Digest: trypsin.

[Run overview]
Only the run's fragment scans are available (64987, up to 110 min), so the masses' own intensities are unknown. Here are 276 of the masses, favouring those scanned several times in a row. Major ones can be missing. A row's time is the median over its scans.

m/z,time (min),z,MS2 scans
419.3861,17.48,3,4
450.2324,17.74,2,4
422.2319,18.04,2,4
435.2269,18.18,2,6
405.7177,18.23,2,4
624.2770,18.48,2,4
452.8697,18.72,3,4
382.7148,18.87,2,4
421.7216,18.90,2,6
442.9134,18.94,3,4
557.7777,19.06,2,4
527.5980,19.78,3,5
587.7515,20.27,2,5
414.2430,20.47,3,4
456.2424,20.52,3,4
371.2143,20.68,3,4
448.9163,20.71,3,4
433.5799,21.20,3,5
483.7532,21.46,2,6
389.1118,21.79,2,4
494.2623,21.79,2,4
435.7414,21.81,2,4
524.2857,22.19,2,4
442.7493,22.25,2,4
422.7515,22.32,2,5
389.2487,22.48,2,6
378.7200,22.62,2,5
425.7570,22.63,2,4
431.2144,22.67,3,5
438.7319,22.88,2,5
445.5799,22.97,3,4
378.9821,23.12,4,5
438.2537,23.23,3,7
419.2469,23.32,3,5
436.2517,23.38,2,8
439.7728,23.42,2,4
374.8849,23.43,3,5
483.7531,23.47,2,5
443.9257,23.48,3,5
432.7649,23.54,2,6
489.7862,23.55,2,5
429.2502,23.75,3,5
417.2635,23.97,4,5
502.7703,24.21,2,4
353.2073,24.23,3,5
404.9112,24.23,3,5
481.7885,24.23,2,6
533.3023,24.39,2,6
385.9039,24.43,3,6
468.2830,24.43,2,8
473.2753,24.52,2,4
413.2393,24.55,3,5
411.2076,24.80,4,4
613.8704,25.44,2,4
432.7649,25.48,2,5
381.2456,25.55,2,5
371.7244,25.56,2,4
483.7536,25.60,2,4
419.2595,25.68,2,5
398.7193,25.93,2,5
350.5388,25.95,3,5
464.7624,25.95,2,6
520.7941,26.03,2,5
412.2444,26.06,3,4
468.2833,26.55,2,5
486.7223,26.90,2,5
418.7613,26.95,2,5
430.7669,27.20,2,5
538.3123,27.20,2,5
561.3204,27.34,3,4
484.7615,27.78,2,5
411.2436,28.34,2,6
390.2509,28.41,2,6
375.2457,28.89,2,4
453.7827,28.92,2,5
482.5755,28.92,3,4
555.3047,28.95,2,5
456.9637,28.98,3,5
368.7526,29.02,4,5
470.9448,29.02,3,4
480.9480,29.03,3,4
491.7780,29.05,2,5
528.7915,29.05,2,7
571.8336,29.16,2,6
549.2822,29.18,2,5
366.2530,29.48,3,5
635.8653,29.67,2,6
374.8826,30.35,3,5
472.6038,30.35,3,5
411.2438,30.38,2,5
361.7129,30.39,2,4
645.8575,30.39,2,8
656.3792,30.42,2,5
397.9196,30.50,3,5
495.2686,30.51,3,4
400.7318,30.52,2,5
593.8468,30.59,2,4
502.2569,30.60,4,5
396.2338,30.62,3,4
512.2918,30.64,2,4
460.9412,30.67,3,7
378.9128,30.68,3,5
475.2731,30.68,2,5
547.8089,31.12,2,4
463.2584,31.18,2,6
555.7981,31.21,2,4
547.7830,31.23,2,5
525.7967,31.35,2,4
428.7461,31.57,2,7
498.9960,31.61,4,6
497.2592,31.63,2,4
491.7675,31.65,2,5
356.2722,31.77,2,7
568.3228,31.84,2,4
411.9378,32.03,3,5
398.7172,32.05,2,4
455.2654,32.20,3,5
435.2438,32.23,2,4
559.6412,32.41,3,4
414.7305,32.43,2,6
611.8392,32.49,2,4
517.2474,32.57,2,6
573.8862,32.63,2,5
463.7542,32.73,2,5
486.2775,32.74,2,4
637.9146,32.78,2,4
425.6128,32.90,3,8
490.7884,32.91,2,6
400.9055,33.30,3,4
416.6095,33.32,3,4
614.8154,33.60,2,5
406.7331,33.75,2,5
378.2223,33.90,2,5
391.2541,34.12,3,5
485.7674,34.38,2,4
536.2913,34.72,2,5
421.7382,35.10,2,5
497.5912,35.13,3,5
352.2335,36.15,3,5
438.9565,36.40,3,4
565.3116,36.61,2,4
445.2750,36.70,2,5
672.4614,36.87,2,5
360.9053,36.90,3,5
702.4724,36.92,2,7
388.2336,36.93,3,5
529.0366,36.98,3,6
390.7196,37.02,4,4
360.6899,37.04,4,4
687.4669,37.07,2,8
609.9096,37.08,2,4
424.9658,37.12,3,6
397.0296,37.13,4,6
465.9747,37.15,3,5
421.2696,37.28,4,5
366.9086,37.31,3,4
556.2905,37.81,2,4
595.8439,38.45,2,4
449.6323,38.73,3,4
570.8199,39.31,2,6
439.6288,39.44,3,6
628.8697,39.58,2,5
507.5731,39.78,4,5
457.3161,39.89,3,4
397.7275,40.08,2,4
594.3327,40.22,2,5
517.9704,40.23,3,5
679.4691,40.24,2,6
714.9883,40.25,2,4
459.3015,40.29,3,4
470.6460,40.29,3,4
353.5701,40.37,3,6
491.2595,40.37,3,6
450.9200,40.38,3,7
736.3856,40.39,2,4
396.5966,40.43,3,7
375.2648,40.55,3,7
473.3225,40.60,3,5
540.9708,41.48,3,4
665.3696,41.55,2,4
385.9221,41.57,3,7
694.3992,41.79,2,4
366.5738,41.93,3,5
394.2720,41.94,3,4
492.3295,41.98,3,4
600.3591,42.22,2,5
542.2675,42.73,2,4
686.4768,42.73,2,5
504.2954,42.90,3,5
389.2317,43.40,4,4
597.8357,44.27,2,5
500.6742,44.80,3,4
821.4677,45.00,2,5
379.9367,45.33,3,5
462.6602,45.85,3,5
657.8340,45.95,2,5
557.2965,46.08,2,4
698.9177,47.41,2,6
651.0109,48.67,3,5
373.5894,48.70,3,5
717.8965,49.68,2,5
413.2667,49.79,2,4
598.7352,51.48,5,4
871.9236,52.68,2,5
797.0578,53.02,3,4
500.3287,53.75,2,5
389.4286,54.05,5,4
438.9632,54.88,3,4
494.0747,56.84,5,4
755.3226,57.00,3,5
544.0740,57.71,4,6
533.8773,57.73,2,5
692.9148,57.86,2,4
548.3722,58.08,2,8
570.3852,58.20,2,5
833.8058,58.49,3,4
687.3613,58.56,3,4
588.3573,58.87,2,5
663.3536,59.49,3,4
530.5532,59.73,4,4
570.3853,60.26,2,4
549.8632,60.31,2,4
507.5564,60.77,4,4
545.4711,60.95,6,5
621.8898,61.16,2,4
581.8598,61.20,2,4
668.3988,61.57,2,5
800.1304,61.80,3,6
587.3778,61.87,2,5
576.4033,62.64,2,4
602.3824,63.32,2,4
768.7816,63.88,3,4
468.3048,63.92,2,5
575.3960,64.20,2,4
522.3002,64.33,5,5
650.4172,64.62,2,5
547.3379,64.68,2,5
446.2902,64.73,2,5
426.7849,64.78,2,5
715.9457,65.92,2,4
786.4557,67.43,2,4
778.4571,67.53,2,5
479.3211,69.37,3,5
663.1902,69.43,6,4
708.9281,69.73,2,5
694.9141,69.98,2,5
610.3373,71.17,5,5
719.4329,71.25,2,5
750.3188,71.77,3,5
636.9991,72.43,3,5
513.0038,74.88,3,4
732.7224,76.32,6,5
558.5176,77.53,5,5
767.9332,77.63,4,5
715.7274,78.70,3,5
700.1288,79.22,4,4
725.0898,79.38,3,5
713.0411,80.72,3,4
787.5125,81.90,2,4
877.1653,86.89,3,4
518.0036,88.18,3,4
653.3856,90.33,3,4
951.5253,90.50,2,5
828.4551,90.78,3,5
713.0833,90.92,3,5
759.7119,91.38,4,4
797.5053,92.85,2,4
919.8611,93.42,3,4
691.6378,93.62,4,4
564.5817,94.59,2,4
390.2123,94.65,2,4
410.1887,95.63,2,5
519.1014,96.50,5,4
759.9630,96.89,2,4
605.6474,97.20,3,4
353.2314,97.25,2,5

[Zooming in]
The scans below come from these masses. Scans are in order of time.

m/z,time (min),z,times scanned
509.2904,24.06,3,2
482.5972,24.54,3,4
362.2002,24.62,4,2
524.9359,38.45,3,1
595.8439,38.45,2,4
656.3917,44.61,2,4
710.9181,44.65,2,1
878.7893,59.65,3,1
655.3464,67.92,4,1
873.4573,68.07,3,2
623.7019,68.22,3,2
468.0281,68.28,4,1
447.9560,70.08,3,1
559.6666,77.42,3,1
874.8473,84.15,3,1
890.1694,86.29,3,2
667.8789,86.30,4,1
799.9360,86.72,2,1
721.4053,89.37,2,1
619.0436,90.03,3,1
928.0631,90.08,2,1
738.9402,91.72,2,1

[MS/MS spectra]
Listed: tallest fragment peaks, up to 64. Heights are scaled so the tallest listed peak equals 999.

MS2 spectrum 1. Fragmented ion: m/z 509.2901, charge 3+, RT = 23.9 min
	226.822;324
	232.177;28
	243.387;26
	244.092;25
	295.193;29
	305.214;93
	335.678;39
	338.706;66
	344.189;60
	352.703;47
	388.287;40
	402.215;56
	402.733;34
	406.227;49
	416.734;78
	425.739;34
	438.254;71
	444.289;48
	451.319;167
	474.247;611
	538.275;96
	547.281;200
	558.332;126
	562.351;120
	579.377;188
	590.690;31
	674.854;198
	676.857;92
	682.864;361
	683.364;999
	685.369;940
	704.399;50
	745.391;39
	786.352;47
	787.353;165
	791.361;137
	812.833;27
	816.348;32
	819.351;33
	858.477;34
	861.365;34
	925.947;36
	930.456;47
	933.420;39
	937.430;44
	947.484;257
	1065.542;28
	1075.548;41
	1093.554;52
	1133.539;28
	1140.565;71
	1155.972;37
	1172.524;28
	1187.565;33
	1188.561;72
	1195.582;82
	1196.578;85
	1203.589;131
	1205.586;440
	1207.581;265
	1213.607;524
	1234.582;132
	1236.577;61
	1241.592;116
Peak identities: [(451.319, "y1 +K(+304.21)"), (579.377, "y2 +Q"), (1065.542, "y6"), (704.399, "b3 +(+304.21)-RNE"), (352.703, "b3 2+"), (416.734, "b4 2+ +Q"), (947.484, "b5 +D"), (474.247, "b5 2+"), (1075.548, "b6 +Q"), (538.275, "b6 2+"), (562.351, "y2-NH3"), (402.733, "y4-H2O 2+"), (558.332, "b2-NH3"), (344.189, "b3-NH3 2+"), (930.456, "b5-NH3"), (305.214, "whole tag")]
First choice: (+304.21)-RNEQDQK(+304.21)
Confidence: 98%

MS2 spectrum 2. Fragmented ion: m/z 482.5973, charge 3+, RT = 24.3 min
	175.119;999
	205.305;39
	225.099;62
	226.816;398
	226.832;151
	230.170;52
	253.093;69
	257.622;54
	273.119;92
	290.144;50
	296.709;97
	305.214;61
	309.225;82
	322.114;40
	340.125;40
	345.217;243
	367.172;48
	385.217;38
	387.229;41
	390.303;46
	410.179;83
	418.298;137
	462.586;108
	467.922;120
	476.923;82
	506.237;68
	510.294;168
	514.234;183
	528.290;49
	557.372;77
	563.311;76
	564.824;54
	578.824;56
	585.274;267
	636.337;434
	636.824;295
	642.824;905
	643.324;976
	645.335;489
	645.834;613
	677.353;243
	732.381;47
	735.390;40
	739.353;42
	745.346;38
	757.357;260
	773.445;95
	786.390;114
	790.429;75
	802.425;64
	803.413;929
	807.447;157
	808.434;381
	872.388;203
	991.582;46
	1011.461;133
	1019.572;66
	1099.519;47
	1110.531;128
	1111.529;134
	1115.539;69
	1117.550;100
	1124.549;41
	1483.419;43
Peak identities: [(175.119, "y1 +R"), (290.144, "y2 +D"), (514.234, "y4 +SH"), (257.622, "y4 2+"), (585.274, "y5 +A"), (757.357, "y7 +TA"), (872.388, "y8 +D"), (418.298, "b1 +(+304.21)-I"), (345.217, "b3 2+ +RD"), (1019.572, "b7"), (510.294, "b7 2+"), (578.824, "b8 2+ +H"), (636.337, "b9 2+ +D"), (273.119, "y2-NH3"), (410.179, "y3-NH3"), (739.353, "y7-H2O"), (1011.461, "y9-NH3"), (506.237, "y9-NH3 2+"), (557.372, "b2-NH3"), (773.445, "b4-NH3"), (387.229, "b4-NH3 2+"), (390.303, "a1"), (991.582, "a7"), (476.923, "parent-NH3 3+"), (322.114, "SHD-H2O internal"), (340.125, "SHD internal"), (367.172, "AASH internal"), (305.214, "whole tag")]
First choice: (+304.21)-IRDTAASHDR
Confidence: 99%

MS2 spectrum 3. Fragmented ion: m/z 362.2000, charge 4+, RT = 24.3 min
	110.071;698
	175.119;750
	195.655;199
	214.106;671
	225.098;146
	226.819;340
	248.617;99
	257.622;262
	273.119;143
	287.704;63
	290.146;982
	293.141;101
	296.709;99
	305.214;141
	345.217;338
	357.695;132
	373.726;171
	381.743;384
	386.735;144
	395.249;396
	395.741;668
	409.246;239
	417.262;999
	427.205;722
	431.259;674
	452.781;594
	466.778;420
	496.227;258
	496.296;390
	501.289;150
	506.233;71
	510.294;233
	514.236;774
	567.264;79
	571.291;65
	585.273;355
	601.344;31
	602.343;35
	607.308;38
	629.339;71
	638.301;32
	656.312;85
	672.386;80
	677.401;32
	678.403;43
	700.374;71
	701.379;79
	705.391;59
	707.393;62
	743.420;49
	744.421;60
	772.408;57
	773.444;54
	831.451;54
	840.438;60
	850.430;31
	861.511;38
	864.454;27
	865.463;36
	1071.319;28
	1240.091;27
The same neutral mass as scan 2, in a different charge state and at about the same time. Recurring here: scan 2's b3 2+, b7 2+, y1, y2, y4, y4 2+ and y5.
Peak identities: [(175.119, "y1 +R"), (290.146, "y2 +D"), (427.205, "y3 +H"), (214.106, "y3 2+"), (514.236, "y4 +S"), (257.622, "y4 2+"), (585.273, "y5 +A"), (293.141, "y5 2+"), (656.312, "y6 +A"), (287.704, "b2 2+ +(+304.21)-IR"), (345.217, "b3 2+ +D"), (395.741, "b4 2+ +T"), (861.511, "b5 +A"), (431.259, "b5 2+"), (466.778, "b6 2+ +A"), (510.294, "b7 2+ +S"), (273.119, "y2-NH3"), (496.227, "y4-H2O"), (248.617, "y4-H2O 2+"), (567.264, "y5-H2O"), (638.301, "y6-H2O"), (506.233, "y9-NH3 2+"), (773.444, "b4-NH3"), (386.735, "b4-H2O 2+"), (501.289, "b7-H2O 2+"), (357.695, "parent-H2O 4+"), (225.098, "SH internal"), (110.071, "imm H"), (305.214, "whole tag")]
First choice: (+304.21)-IRDTAASHDR
Confidence: 99%

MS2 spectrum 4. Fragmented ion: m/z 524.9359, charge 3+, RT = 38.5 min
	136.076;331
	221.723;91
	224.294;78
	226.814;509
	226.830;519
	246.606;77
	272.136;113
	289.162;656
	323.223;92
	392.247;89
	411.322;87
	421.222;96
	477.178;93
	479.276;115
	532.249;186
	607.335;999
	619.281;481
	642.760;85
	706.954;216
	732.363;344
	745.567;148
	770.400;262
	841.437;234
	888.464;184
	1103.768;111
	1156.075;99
Peak identities: [(289.162, "y2 +NR"), (532.249, "y5 +GAD"), (619.281, "y6 +S"), (732.363, "y7 +I"), (392.247, "b1 +(+304.21)-S"), (479.276, "b2 +S"), (607.335, "b3 +Q"), (770.400, "b4 +Y"), (841.437, "b5 +A"), (272.136, "y2-NH3"), (136.076, "imm Y")]
First choice: (+304.21)-SSQYAISGADNR
Confidence: 99%

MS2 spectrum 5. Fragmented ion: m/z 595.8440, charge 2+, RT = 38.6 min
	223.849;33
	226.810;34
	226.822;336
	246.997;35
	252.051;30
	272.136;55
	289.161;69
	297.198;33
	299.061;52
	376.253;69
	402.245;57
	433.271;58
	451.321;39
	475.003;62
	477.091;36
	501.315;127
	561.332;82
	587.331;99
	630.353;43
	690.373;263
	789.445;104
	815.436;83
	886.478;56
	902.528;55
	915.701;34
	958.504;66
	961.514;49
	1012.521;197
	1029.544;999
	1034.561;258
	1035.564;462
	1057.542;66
Peak identities: [(289.161, "y2 +NR"), (402.245, "y3 +L"), (501.315, "y4 +V"), (630.353, "y5 +E"), (815.436, "y7 +GQ"), (376.253, "b1 +(+304.21)-A"), (433.271, "b2 +G"), (561.332, "b3 +Q"), (690.373, "b4 +E"), (789.445, "b5 +V"), (902.528, "b6 +L"), (272.136, "y2-NH3"), (587.331, "parent-NH3 2+")]
First choice: (+304.21)-AGQEVLNR
Confidence: 99%

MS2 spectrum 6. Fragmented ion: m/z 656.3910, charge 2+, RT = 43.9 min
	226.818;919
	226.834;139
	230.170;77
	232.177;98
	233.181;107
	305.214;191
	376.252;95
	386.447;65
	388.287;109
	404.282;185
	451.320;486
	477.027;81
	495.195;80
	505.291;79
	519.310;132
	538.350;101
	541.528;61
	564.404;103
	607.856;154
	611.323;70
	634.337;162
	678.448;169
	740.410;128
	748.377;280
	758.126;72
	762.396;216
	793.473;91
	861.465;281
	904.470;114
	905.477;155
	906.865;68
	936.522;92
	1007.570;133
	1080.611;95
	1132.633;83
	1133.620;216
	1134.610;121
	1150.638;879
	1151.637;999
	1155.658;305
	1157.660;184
Peak identities: [(451.320, "y1 +K(+304.21)"), (678.448, "y4 +AGV"), (376.252, "b1 +(+304.21)-A"), (505.291, "b2 +E"), (634.337, "b3 +E"), (762.396, "b5 +AG"), (861.465, "b6 +V"), (305.214, "whole tag")]
First choice: (+304.21)-AEEAGVK(+304.21)
Confidence: 60%

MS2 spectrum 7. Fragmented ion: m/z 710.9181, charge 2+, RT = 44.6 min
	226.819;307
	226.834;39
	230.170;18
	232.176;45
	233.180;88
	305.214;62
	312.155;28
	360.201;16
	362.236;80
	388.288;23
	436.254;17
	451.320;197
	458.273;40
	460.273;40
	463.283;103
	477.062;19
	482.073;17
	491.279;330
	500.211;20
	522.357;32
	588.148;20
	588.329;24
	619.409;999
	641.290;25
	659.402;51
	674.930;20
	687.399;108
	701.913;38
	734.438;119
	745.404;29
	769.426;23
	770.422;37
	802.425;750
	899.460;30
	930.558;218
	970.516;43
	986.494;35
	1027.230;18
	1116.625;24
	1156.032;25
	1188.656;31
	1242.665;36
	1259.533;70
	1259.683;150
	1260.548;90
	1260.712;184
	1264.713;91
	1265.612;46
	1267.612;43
Peak identities: [(451.320, "y1 +K(+304.21)"), (522.357, "y2 +A"), (619.409, "y3 +P"), (734.438, "y4 +D"), (930.558, "y6 +PV"), (362.236, "b1 +(+304.21)-G"), (491.279, "b2 +E"), (588.329, "b3 +P"), (687.399, "b4 +V"), (802.425, "b5 +D"), (970.516, "b7 +PA"), (463.283, "a2"), (659.402, "a4"), (701.913, "parent-H2O 2+"), (312.155, "PVD internal"), (305.214, "whole tag")]
First choice: (+304.21)-GEPVDPAK(+304.21)
Confidence: 99%

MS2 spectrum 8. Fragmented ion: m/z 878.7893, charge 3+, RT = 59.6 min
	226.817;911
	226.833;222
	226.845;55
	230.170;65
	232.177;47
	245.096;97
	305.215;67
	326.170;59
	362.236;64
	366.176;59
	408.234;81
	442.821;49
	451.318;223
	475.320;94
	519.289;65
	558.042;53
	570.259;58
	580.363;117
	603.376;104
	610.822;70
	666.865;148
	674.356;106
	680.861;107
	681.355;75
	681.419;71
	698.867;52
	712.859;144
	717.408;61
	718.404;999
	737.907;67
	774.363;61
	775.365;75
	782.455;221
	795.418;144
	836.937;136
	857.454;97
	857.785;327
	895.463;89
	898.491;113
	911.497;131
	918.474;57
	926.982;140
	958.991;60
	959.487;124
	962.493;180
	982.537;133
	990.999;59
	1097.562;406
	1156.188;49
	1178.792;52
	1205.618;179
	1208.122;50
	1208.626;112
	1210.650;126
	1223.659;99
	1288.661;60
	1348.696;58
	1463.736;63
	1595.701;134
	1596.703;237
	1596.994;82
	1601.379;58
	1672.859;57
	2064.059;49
Peak identities: [(451.318, "y1 +K(+304.21)"), (580.363, "y2 +E"), (681.419, "y3 +T"), (782.455, "y4 +T"), (911.497, "y5 +E"), (982.537, "y6 +A"), (1097.562, "y7 +D"), (1210.650, "y8 +I"), (674.356, "y9 2+ +H"), (1672.859, "y12 +PID"), (836.937, "y12 2+"), (958.991, "y14 2+ +PM(+15.99)"), (362.236, "b1 +(+304.21)-G"), (475.320, "b2 +L"), (603.376, "b3 +Q"), (718.404, "b4 +D"), (962.493, "b6 +PM(+15.99)"), (712.859, "b10 2+"), (926.982, "y14-CH4SO 2+"), (898.491, "b6-CH4SO"), (1223.659, "b9-CH4SO"), (857.454, "parent-CH4SO 3+"), (245.096, "PM(+15.99) internal"), (326.170, "PID internal"), (366.176, "IDH internal"), (570.259, "PM(+15.99)PID internal"), (305.215, "whole tag"), (959.487, "y14 2+ isotope")]
First choice: (+304.21)-GLQDPM(+15.99)PIDHIDAETTEK(+304.21)
Confidence: 99%

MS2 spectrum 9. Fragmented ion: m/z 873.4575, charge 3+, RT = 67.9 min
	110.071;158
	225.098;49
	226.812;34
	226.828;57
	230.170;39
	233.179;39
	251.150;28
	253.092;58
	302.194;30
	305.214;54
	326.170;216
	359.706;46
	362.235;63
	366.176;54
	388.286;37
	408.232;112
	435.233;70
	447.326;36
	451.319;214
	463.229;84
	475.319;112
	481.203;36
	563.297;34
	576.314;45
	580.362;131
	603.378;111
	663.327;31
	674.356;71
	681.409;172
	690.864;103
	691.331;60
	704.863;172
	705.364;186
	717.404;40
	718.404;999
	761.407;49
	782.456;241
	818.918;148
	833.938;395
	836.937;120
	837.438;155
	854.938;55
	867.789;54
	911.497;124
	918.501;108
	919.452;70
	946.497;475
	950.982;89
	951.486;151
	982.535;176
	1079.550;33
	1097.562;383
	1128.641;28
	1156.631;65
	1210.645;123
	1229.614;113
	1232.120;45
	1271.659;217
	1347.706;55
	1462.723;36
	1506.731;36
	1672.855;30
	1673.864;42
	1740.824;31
Relative to scan 8, the neutral mass is about 16.00 Da lighter. Shared peaks include scan 8's y4, y5, y6, y7, y8, y9 2+, y12 and y12 2+. Moved by the same mass, divided by the ion's charge: that scan's b6 to 946.497, b10 2+ to 704.863, y14 2+ to 950.982.
Peak identities: [(451.319, "y1 +K(+304.21)"), (580.362, "y2 +E"), (681.409, "y3 +T"), (782.456, "y4 +T"), (911.497, "y5 +E"), (982.535, "y6 +A"), (1097.562, "y7 +D"), (1210.645, "y8 +I"), (1347.706, "y9 +H"), (674.356, "y9 2+"), (1462.723, "y10 +D"), (1672.855, "y12 +PI"), (836.937, "y12 2+"), (950.982, "y14 2+ +PM"), (362.235, "b1 +(+304.21)-G"), (475.319, "b2 +L"), (603.378, "b3 +Q"), (718.404, "b4 +D"), (946.497, "b6 +PM"), (1156.631, "b8 +PI"), (1271.659, "b9 +D"), (704.863, "b10 2+ +H"), (761.407, "b11 2+ +I"), (818.918, "b12 2+ +D"), (1079.550, "y7-H2O"), (447.326, "a2"), (918.501, "a6"), (1128.641, "a8"), (867.789, "parent-NH3 3+"), (225.098, "DH-CO internal"), (251.150, "HI internal"), (253.092, "DH internal"), (326.170, "PID internal"), (366.176, "IDH internal"), (463.229, "PIDH internal"), (481.203, "DHID internal"), (576.314, "PIDHI internal"), (110.071, "imm H"), (305.214, "whole tag"), (705.364, "b10 2+ isotope"), (837.438, "y12 2+ isotope"), (951.486, "y14 2+ isotope"), (1673.864, "y12 isotope")]
First choice: (+304.21)-GLQDPMPIDHIDAETTEK(+304.21)
Confidence: 99%

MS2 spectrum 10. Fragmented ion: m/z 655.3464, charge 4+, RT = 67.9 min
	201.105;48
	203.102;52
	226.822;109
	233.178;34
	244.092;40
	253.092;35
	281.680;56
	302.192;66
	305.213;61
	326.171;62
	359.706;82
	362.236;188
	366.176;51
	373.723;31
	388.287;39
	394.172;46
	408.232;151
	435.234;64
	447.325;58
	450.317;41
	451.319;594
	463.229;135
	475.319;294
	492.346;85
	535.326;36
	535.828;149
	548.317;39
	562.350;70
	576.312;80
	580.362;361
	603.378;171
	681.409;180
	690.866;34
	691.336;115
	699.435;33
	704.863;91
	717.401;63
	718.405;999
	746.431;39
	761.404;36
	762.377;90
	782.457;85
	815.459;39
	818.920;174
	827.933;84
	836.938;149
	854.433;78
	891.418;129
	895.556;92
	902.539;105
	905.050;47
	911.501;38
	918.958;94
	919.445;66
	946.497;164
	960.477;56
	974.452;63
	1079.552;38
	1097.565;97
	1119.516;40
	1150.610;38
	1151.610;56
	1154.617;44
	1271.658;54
The same neutral mass as scan 9, at another charge and at about the same time. The peaks in common include that scan's b12 2+, y1, y2, y3, y4, y5, y7 and y12 2+.
Peak identities: [(451.319, "y1 +K(+304.21)"), (580.362, "y2 +E"), (681.409, "y3 +T"), (782.457, "y4 +T"), (911.501, "y5 +E"), (1097.565, "y7 +DA"), (836.938, "y12 2+"), (362.236, "b1 +(+304.21)-G"), (475.319, "b2 +L"), (603.378, "b3 +Q"), (718.405, "b4 +D"), (815.459, "b5 +P"), (946.497, "b6 +M"), (1271.658, "b9 +PID"), (704.863, "b10 2+ +H"), (761.404, "b11 2+ +I"), (818.920, "b12 2+ +D"), (854.433, "b13 2+ +A"), (918.958, "b14 2+ +E"), (562.350, "y2-H2O"), (281.680, "y2-H2O 2+"), (1079.552, "y7-H2O"), (827.933, "y12-H2O 2+"), (960.477, "b15-H2O 2+"), (447.325, "a2"), (203.102, "TT internal"), (244.092, "QD internal"), (253.092, "DH internal"), (326.171, "PID internal"), (366.176, "IDH internal"), (463.229, "PIDH internal"), (576.312, "PIDHI internal"), (691.336, "PIDHID internal"), (305.213, "whole tag")]
First choice: (+304.21)-GLQDPMPIDHIDAETTEK(+304.21)
Confidence: 99%

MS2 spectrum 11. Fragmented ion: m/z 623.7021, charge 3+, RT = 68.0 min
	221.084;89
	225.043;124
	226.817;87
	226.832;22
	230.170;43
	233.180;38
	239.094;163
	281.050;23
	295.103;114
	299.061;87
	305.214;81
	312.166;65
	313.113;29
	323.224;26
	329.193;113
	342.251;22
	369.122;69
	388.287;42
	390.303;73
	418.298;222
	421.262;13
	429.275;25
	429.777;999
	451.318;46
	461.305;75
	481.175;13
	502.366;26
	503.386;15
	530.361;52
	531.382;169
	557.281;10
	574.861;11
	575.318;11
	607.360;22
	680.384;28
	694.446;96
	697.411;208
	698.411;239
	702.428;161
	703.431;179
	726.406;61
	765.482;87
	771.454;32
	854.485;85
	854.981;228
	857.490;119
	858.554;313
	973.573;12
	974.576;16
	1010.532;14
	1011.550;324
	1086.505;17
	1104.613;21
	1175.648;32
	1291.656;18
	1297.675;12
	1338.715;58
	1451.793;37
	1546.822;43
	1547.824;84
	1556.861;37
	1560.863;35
Peak identities: [(329.193, "y3 +PGR"), (858.554, "y5 +PK(+304.21)"), (429.777, "y5 2+"), (973.573, "y6 +D"), (1104.613, "y7 +M"), (1175.648, "y8 +A"), (1338.715, "y9 +Y"), (1451.793, "y10 +I"), (726.406, "y10 2+"), (418.298, "b1 +(+304.21)-I"), (531.382, "b2 +I"), (694.446, "b3 +Y"), (765.482, "b4 +A"), (1011.550, "b6 +MD"), (312.166, "y3-NH3"), (421.262, "y5-NH3 2+"), (390.303, "a1"), (503.386, "a2"), (481.175, "YAMD internal"), (502.366, "PK(+304.21)-CO internal"), (530.361, "PK(+304.21) internal"), (305.214, "whole tag")]
First choice: (+304.21)-IIYAMDPK(+304.21)PGR
Confidence: 99%

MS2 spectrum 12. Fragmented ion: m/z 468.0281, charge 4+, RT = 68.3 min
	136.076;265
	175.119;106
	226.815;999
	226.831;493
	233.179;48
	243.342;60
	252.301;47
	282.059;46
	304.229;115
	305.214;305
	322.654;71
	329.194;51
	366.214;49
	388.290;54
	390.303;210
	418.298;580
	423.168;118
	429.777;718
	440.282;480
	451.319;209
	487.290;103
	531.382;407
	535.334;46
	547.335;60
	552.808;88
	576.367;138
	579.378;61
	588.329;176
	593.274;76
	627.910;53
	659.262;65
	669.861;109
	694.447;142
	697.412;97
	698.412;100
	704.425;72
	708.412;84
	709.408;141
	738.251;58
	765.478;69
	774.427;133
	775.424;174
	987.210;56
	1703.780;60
The same neutral mass as scan 11, in a different charge state and at about the same time. The peaks in common include scan 11's b1, b2, b3, b4, y3 and y5 2+.
Peak identities: [(175.119, "y1 +R"), (329.194, "y3 +PG"), (429.777, "y5 2+ +PK(+304.21)"), (487.290, "y6 2+ +D"), (552.808, "y7 2+ +M"), (588.329, "y8 2+ +A"), (669.861, "y9 2+ +Y"), (418.298, "b1 +(+304.21)-I"), (531.382, "b2 +I"), (694.447, "b3 +Y"), (765.478, "b4 +A"), (390.303, "a1"), (136.076, "imm Y"), (305.214, "whole tag")]
First choice: (+304.21)-IIYAMDPK(+304.21)PGR
Confidence: 99%

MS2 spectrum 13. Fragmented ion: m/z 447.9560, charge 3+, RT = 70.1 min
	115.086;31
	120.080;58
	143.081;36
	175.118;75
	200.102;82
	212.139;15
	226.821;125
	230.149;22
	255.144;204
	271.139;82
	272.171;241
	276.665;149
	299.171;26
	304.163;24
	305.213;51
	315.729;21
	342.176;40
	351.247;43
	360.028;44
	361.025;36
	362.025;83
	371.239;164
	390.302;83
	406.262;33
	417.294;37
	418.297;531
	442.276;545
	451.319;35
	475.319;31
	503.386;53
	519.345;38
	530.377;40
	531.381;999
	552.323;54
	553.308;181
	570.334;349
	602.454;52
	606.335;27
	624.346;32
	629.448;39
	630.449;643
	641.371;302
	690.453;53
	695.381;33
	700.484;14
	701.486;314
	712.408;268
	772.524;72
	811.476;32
Peak identities: [(175.118, "y1 +R"), (272.171, "y2 +P"), (371.239, "y3 +V"), (442.276, "y4 +A"), (570.334, "y5 +Q"), (641.371, "y6 +A"), (712.408, "y7 +A"), (811.476, "y8 +V"), (418.297, "b1 +(+304.21)-L"), (531.381, "b2 +L"), (630.449, "b3 +V"), (701.486, "b4 +A"), (772.524, "b5 +A"), (255.144, "y2-NH3"), (553.308, "y5-NH3"), (624.346, "y6-NH3"), (695.381, "y7-NH3"), (390.302, "a1"), (503.386, "a2"), (602.454, "a3"), (115.086, "AA-CO internal"), (143.081, "AA internal"), (200.102, "AQ internal"), (271.139, "AAQ internal"), (299.171, "QAV internal"), (342.176, "AAQA internal"), (305.213, "whole tag")]
First choice: (+304.21)-LLVAAQAVPR
Confidence: 99%

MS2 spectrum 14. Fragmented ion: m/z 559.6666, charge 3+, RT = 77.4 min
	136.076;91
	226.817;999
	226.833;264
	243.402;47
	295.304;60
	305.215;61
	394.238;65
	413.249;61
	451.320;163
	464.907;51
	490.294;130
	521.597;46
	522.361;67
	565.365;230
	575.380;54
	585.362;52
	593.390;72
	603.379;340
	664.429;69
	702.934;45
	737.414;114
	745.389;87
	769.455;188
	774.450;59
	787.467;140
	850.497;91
Peak identities: [(451.320, "y1 +K(+304.21)"), (522.361, "y2 +A"), (593.390, "y3 +A"), (664.429, "y4 +A"), (737.414, "b4"), (850.497, "b5 +I"), (575.380, "y3-H2O"), (136.076, "imm Y"), (305.215, "whole tag")]
First choice: (+304.21)-FGVEIYAAAK(+304.21)
Confidence: 99%

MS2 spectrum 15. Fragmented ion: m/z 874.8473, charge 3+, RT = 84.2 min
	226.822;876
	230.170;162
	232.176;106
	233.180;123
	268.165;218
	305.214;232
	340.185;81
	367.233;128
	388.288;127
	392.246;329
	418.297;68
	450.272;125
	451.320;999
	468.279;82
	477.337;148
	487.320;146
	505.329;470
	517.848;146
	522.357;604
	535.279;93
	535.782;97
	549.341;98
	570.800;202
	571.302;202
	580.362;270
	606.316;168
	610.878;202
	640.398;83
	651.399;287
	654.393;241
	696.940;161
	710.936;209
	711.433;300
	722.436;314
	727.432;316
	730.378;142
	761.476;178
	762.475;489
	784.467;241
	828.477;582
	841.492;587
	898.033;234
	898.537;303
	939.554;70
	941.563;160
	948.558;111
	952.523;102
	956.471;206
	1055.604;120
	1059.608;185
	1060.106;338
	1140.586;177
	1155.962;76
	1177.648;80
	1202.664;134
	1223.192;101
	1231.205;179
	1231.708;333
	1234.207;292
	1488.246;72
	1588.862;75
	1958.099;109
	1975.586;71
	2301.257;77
Peak identities: [(451.320, "y1 +K(+304.21)"), (580.362, "y2 +E"), (727.432, "y3 +F"), (828.477, "y4 +T"), (941.563, "y5 +I"), (1055.604, "y6 +N"), (1202.664, "y7 +F"), (1588.862, "y11"), (1059.608, "y13 2+ +PK(+304.21)"), (392.246, "b1 +(+304.21)-S"), (505.329, "b2 +I"), (517.848, "b4 2+ +PK(+304.21)"), (610.878, "b6 2+ +GE"), (654.393, "b7 2+ +S"), (710.936, "b8 2+ +I"), (784.467, "b9 2+ +F"), (841.492, "b10 2+ +N"), (898.033, "b11 2+ +I"), (948.558, "b12 2+ +T"), (487.320, "b2-H2O"), (939.554, "b12-H2O 2+"), (477.337, "a2"), (305.214, "whole tag"), (711.433, "b8 2+ isotope"), (898.537, "b11 2+ isotope"), (1060.106, "y13 2+ isotope")]
First choice: (+304.21)-SIPK(+304.21)GESIFNITFEK(+304.21)
Confidence: 99%

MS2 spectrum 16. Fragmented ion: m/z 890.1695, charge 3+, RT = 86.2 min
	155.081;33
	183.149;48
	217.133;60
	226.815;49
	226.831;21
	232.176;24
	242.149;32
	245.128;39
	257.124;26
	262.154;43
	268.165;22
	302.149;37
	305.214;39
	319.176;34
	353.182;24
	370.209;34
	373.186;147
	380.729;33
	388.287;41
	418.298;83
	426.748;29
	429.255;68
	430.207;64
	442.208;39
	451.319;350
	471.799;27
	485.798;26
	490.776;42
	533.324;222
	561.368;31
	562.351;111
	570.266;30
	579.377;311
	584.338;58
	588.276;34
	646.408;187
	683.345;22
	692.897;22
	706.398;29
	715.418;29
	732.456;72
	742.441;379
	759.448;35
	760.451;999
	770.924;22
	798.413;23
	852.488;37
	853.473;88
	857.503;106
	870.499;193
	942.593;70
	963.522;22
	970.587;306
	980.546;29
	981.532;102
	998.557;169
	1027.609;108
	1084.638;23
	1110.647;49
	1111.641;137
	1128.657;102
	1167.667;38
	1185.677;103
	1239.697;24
Peak identities: [(451.319, "y1 +K(+304.21)"), (579.377, "y2 +Q"), (742.441, "y3 +Y"), (870.499, "y4 +Q"), (998.557, "y5 +Q"), (1111.641, "y6 +L"), (1239.697, "y7 +Q"), (770.924, "y10 2+ +GPF"), (418.298, "b1 +(+304.21)-L"), (533.324, "b2 +D"), (646.408, "b3 +L"), (760.451, "b4 +N"), (857.503, "b5 +P"), (970.587, "b6 +I"), (1027.609, "b7 +G"), (1128.657, "b8 +T"), (1185.677, "b9 +G"), (561.368, "y2-H2O"), (562.351, "y2-NH3"), (852.488, "y4-H2O"), (853.473, "y4-NH3"), (981.532, "y5-NH3"), (1110.647, "b8-H2O"), (1167.667, "b9-H2O"), (732.456, "a4"), (942.593, "a6"), (155.081, "GP internal"), (217.133, "PF-CO internal"), (242.149, "QL internal"), (245.128, "PF internal"), (257.124, "QQ internal"), (268.165, "PIG internal"), (302.149, "GPF internal"), (370.209, "QLQ internal"), (373.186, "PFQ internal"), (430.207, "GPFQ internal"), (305.214, "whole tag")]
First choice: (+304.21)-LDLNPIGTGPFQLQQYQK(+304.21)
Confidence: 99%

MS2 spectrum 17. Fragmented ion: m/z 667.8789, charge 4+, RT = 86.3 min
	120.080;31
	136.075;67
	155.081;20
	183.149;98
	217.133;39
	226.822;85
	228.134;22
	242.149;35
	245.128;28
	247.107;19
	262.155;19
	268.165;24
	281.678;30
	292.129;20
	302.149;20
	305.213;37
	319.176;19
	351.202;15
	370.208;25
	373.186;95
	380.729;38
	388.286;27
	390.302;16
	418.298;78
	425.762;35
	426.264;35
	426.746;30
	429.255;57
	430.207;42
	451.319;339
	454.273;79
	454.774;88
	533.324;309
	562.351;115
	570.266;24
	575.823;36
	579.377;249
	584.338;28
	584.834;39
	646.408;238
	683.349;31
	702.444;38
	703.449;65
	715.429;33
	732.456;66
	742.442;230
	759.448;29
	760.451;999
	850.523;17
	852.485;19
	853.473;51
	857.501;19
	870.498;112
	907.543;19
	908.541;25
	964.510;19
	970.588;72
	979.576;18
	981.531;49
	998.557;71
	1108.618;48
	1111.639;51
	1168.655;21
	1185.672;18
The same neutral mass as scan 16, at another charge and at about the same time. Shared peaks include scan 16's b6, b9, y1, y2, y3, y4, y5 and y6.
Peak identities: [(451.319, "y1 +K(+304.21)"), (579.377, "y2 +Q"), (742.442, "y3 +Y"), (870.498, "y4 +Q"), (998.557, "y5 +Q"), (1111.639, "y6 +L"), (418.298, "b1 +(+304.21)-L"), (533.324, "b2 +D"), (646.408, "b3 +L"), (760.451, "b4 +N"), (857.501, "b5 +P"), (970.588, "b6 +I"), (1185.672, "b9 +GTG"), (562.351, "y2-NH3"), (281.678, "y2-NH3 2+"), (852.485, "y4-H2O"), (853.473, "y4-NH3"), (981.531, "y5-NH3"), (1168.655, "b9-NH3"), (390.302, "a1"), (732.456, "a4"), (155.081, "GP internal"), (217.133, "PF-CO internal"), (228.134, "LN internal"), (242.149, "QL internal"), (245.128, "PF internal"), (268.165, "PIG internal"), (292.129, "QY internal"), (302.149, "GPF internal"), (370.208, "QLQ internal"), (373.186, "PFQ internal"), (430.207, "GPFQ internal"), (120.080, "imm F"), (136.075, "imm Y"), (305.213, "whole tag")]
First choice: (+304.21)-LDLNPIGTGPFQLQQYQK(+304.21)
Confidence: 99%

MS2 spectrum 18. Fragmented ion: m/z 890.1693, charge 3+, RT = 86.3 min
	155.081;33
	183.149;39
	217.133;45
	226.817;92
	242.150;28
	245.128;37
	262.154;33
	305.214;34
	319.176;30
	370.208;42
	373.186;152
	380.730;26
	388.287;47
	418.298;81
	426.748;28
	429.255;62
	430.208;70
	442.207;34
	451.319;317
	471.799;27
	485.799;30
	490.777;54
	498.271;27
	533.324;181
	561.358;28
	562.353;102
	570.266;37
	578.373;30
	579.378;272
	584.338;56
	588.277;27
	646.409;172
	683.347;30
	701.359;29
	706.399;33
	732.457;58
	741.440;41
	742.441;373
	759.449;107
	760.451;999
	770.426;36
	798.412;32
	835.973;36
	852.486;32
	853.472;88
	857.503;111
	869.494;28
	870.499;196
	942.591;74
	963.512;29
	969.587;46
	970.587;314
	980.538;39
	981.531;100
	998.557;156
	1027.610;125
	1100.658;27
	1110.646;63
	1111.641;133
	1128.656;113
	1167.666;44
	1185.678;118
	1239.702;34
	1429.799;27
Same neutral mass as scan 17, in a different charge state and at about the same time. Recurring here: that scan's b6, b9, y1, y2, y3, y4, y5 and y6.
Peak identities: [(451.319, "y1 +K(+304.21)"), (579.378, "y2 +Q"), (742.441, "y3 +Y"), (870.499, "y4 +Q"), (998.557, "y5 +Q"), (1111.641, "y6 +L"), (1239.702, "y7 +Q"), (418.298, "b1 +(+304.21)-L"), (533.324, "b2 +D"), (646.409, "b3 +L"), (760.451, "b4 +N"), (857.503, "b5 +P"), (970.587, "b6 +I"), (1027.610, "b7 +G"), (1128.656, "b8 +T"), (1185.678, "b9 +G"), (1429.799, "b11 +PF"), (562.353, "y2-NH3"), (852.486, "y4-H2O"), (853.472, "y4-NH3"), (981.531, "y5-NH3"), (1110.646, "b8-H2O"), (1167.666, "b9-H2O"), (732.457, "a4"), (942.591, "a6"), (1100.658, "a8"), (155.081, "GP internal"), (217.133, "PF-CO internal"), (242.150, "QL internal"), (245.128, "PF internal"), (370.208, "QLQ internal"), (373.186, "PFQ internal"), (430.208, "GPFQ internal"), (305.214, "whole tag")]
First choice: (+304.21)-LDLNPIGTGPFQLQQYQK(+304.21)
Confidence: 99%

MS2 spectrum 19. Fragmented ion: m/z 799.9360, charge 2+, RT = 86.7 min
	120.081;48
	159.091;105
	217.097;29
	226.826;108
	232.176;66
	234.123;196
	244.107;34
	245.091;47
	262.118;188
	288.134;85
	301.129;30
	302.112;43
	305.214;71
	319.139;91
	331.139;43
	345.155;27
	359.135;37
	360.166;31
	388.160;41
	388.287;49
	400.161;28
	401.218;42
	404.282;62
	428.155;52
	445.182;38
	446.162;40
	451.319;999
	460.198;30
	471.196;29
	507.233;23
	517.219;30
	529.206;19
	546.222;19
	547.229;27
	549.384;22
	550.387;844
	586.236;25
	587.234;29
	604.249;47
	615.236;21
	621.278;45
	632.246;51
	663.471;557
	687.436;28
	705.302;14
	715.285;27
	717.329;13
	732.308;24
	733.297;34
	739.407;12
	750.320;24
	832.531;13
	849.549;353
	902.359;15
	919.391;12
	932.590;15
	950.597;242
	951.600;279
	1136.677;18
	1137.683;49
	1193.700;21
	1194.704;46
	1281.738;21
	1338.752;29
Peak identities: [(451.319, "y1 +K(+304.21)"), (550.387, "y2 +V"), (663.471, "y3 +L"), (849.549, "y4 +W"), (950.597, "y5 +T"), (1136.677, "y6 +W"), (1193.700, "y7 +G"), (262.118, "b2 +NF"), (319.139, "b3 +G"), (750.320, "b7"), (832.531, "y4-NH3"), (932.590, "y5-H2O"), (244.107, "b2-H2O"), (245.091, "b2-NH3"), (301.129, "b3-H2O"), (302.112, "b3-NH3"), (388.160, "b4-H2O"), (445.182, "b5-H2O"), (446.162, "b5-NH3"), (632.246, "b6-NH3"), (732.308, "b7-H2O"), (733.297, "b7-NH3"), (234.123, "a2"), (288.134, "WT internal"), (331.139, "SGW internal"), (345.155, "GWT internal"), (401.218, "TWL internal"), (120.081, "imm F"), (159.091, "imm W"), (305.214, "whole tag"), (951.600, "y5 isotope")]
First choice: NFGSGWTWLVK(+304.21)
Confidence: 99%

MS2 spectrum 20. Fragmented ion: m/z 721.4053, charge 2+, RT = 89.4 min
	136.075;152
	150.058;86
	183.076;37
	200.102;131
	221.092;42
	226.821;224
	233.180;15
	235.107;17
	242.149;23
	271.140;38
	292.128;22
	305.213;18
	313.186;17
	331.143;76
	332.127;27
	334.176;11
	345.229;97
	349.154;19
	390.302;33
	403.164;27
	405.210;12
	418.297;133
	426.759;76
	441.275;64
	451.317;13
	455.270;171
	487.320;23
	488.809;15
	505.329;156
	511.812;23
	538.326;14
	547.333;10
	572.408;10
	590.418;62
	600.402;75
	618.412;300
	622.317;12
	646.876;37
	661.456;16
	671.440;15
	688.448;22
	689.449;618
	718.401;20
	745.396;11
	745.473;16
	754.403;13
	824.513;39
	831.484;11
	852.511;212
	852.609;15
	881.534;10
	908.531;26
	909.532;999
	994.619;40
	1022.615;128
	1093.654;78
Peak identities: [(150.058, "y1 +M"), (221.092, "y2 +A"), (349.154, "y3 +Q"), (418.297, "b1 +(+304.21)-L"), (505.329, "b2 +S"), (618.412, "b3 +I"), (689.449, "b4 +A"), (852.511, "b5 +Y"), (909.532, "b6 +G"), (1022.615, "b7 +I"), (1093.654, "b8 +A"), (331.143, "y3-H2O"), (332.127, "y3-NH3"), (403.164, "y4-NH3"), (487.320, "b2-H2O"), (600.402, "b3-H2O"), (671.440, "b4-H2O"), (390.302, "a1"), (590.418, "a3"), (661.456, "a4"), (824.513, "a5"), (881.534, "a6"), (994.619, "a7"), (200.102, "AQ internal"), (235.107, "AY internal"), (242.149, "GIA internal"), (271.140, "AQA internal"), (292.128, "AYG internal"), (313.186, "IAQ internal"), (334.176, "YGI internal"), (405.210, "IAYG internal"), (136.075, "imm Y"), (305.213, "whole tag")]
First choice: (+304.21)-LSIAYGIAQAM
Confidence: 99%

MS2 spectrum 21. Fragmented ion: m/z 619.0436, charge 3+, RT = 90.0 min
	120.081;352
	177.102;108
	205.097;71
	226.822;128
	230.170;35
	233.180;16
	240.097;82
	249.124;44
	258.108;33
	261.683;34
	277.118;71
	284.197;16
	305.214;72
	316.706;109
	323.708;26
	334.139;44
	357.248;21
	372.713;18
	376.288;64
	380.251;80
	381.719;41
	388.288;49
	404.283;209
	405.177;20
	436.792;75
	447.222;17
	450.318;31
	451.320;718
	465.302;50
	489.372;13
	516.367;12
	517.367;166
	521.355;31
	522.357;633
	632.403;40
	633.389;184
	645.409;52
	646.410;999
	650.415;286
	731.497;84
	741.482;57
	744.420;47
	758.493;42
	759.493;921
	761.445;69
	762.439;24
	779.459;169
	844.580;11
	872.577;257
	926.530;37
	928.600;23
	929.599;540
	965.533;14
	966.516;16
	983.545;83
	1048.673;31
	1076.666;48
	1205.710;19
Peak identities: [(451.320, "y1 +K(+304.21)"), (522.357, "y2 +A"), (261.683, "y2 2+"), (650.415, "y3 +Q"), (779.459, "y4 +E"), (926.530, "y5 +F"), (983.545, "y6 +G"), (404.283, "b1 +(+304.21)-V"), (517.367, "b2 +L"), (646.410, "b3 +E"), (759.493, "b4 +I"), (872.577, "b5 +L"), (929.599, "b6 +G"), (1076.666, "b7 +F"), (1205.710, "b8 +E"), (632.403, "y3-H2O"), (633.389, "y3-NH3"), (761.445, "y4-H2O"), (762.439, "y4-NH3"), (381.719, "y4-NH3 2+"), (965.533, "y6-H2O"), (966.516, "y6-NH3"), (741.482, "b4-H2O"), (376.288, "a1"), (489.372, "a2"), (731.497, "a4"), (844.580, "a5"), (1048.673, "a7"), (177.102, "GF-CO internal"), (205.097, "GF internal"), (240.097, "EQ-H2O internal"), (249.124, "FE-CO internal"), (258.108, "EQ internal"), (277.118, "FE internal"), (284.197, "ILG internal"), (334.139, "GFE internal"), (405.177, "FEQ internal"), (447.222, "LGFE internal"), (120.081, "imm F"), (305.214, "whole tag")]
First choice: (+304.21)-VLEILGFEQAK(+304.21)
Confidence: 99%

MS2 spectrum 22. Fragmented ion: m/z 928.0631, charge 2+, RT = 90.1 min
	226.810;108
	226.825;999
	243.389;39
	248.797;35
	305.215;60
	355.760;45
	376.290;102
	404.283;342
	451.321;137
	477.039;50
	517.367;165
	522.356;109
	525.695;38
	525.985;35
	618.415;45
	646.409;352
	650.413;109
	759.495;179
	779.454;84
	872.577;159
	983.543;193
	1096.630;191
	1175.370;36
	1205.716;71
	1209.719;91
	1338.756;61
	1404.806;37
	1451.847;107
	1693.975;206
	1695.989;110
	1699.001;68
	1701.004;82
Same neutral mass as scan 21, in a different charge state and at about the same time. The peaks in common include scan 21's b4, b5, b8, y1, y2, y3, y4 and y6.
Peak identities: [(451.321, "y1 +K(+304.21)"), (522.356, "y2 +A"), (650.413, "y3 +Q"), (779.454, "y4 +E"), (983.543, "y6 +GF"), (1096.630, "y7 +L"), (1209.719, "y8 +I"), (1338.756, "y9 +E"), (1451.847, "y10 +L"), (404.283, "b1 +(+304.21)-V"), (517.367, "b2 +L"), (646.409, "b3 +E"), (759.495, "b4 +I"), (872.577, "b5 +L"), (1205.716, "b8 +GFE"), (1404.806, "b10 +QA"), (376.290, "a1"), (618.415, "a3"), (305.215, "whole tag")]
First choice: (+304.21)-VLEILGFEQAK(+304.21)
Confidence: 99%

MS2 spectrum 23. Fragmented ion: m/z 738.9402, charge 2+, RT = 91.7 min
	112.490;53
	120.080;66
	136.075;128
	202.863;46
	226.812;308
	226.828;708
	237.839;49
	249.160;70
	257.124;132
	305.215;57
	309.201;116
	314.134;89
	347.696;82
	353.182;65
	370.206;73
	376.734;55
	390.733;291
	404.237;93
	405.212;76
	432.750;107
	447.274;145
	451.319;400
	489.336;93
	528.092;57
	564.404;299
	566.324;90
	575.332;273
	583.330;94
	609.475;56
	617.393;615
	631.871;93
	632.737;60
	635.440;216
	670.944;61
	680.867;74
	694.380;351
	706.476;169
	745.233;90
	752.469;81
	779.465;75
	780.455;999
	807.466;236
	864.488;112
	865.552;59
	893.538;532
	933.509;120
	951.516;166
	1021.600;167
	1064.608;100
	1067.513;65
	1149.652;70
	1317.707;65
Peak identities: [(489.336, "b2 +(+304.21)-AL"), (617.393, "b3 +Q"), (780.455, "b4 +Y"), (893.538, "b5 +I"), (1021.600, "b6 +Q"), (1149.652, "b7 +Q"), (370.206, "IQQ internal"), (405.212, "LQY internal"), (136.075, "imm Y"), (305.215, "whole tag")]
First choice: (+304.21)-ALQYIQQLVP
Confidence: 85%
Likely interfering peptide: (+304.21)-FNQIGSLTETLAAIK(+304.21)/3 at m/z 738.77, with y1 451.319, y2 564.404, b2 566.324, y3 635.440, b3 694.380, y4 706.476, b4 807.466, b5 864.488, b6 951.516, b7 1064.608

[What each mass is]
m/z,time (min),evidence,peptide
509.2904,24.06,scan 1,(+304.21)-RNEQDQK(+304.21)
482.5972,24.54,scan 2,(+304.21)-IRDTAASHDR
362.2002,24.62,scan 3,(+304.21)-IRDTAASHDR
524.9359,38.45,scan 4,(+304.21)-SSQYAISGADNR
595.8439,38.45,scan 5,(+304.21)-AGQEVLNR
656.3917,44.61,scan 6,(+304.21)-AEEAGVK(+304.21) (uncertain)
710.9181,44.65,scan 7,(+304.21)-GEPVDPAK(+304.21)
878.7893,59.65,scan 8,(+304.21)-GLQDPM(+15.99)PIDHIDAETTEK(+304.21)
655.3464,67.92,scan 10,(+304.21)-GLQDPMPIDHIDAETTEK(+304.21)
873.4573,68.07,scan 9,(+304.21)-GLQDPMPIDHIDAETTEK(+304.21)
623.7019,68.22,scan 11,(+304.21)-IIYAMDPK(+304.21)PGR
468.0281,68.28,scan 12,(+304.21)-IIYAMDPK(+304.21)PGR
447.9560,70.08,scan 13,(+304.21)-LLVAAQAVPR
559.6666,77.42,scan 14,(+304.21)-FGVEIYAAAK(+304.21)
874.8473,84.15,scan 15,(+304.21)-SIPK(+304.21)GESIFNITFEK(+304.21)
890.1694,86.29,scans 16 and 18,(+304.21)-LDLNPIGTGPFQLQQYQK(+304.21)
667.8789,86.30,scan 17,(+304.21)-LDLNPIGTGPFQLQQYQK(+304.21)
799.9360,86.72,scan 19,NFGSGWTWLVK(+304.21)
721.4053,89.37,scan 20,(+304.21)-LSIAYGIAQAM
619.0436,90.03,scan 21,(+304.21)-VLEILGFEQAK(+304.21)
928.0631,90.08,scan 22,(+304.21)-VLEILGFEQAK(+304.21)
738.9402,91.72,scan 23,(+304.21)-ALQYIQQLVP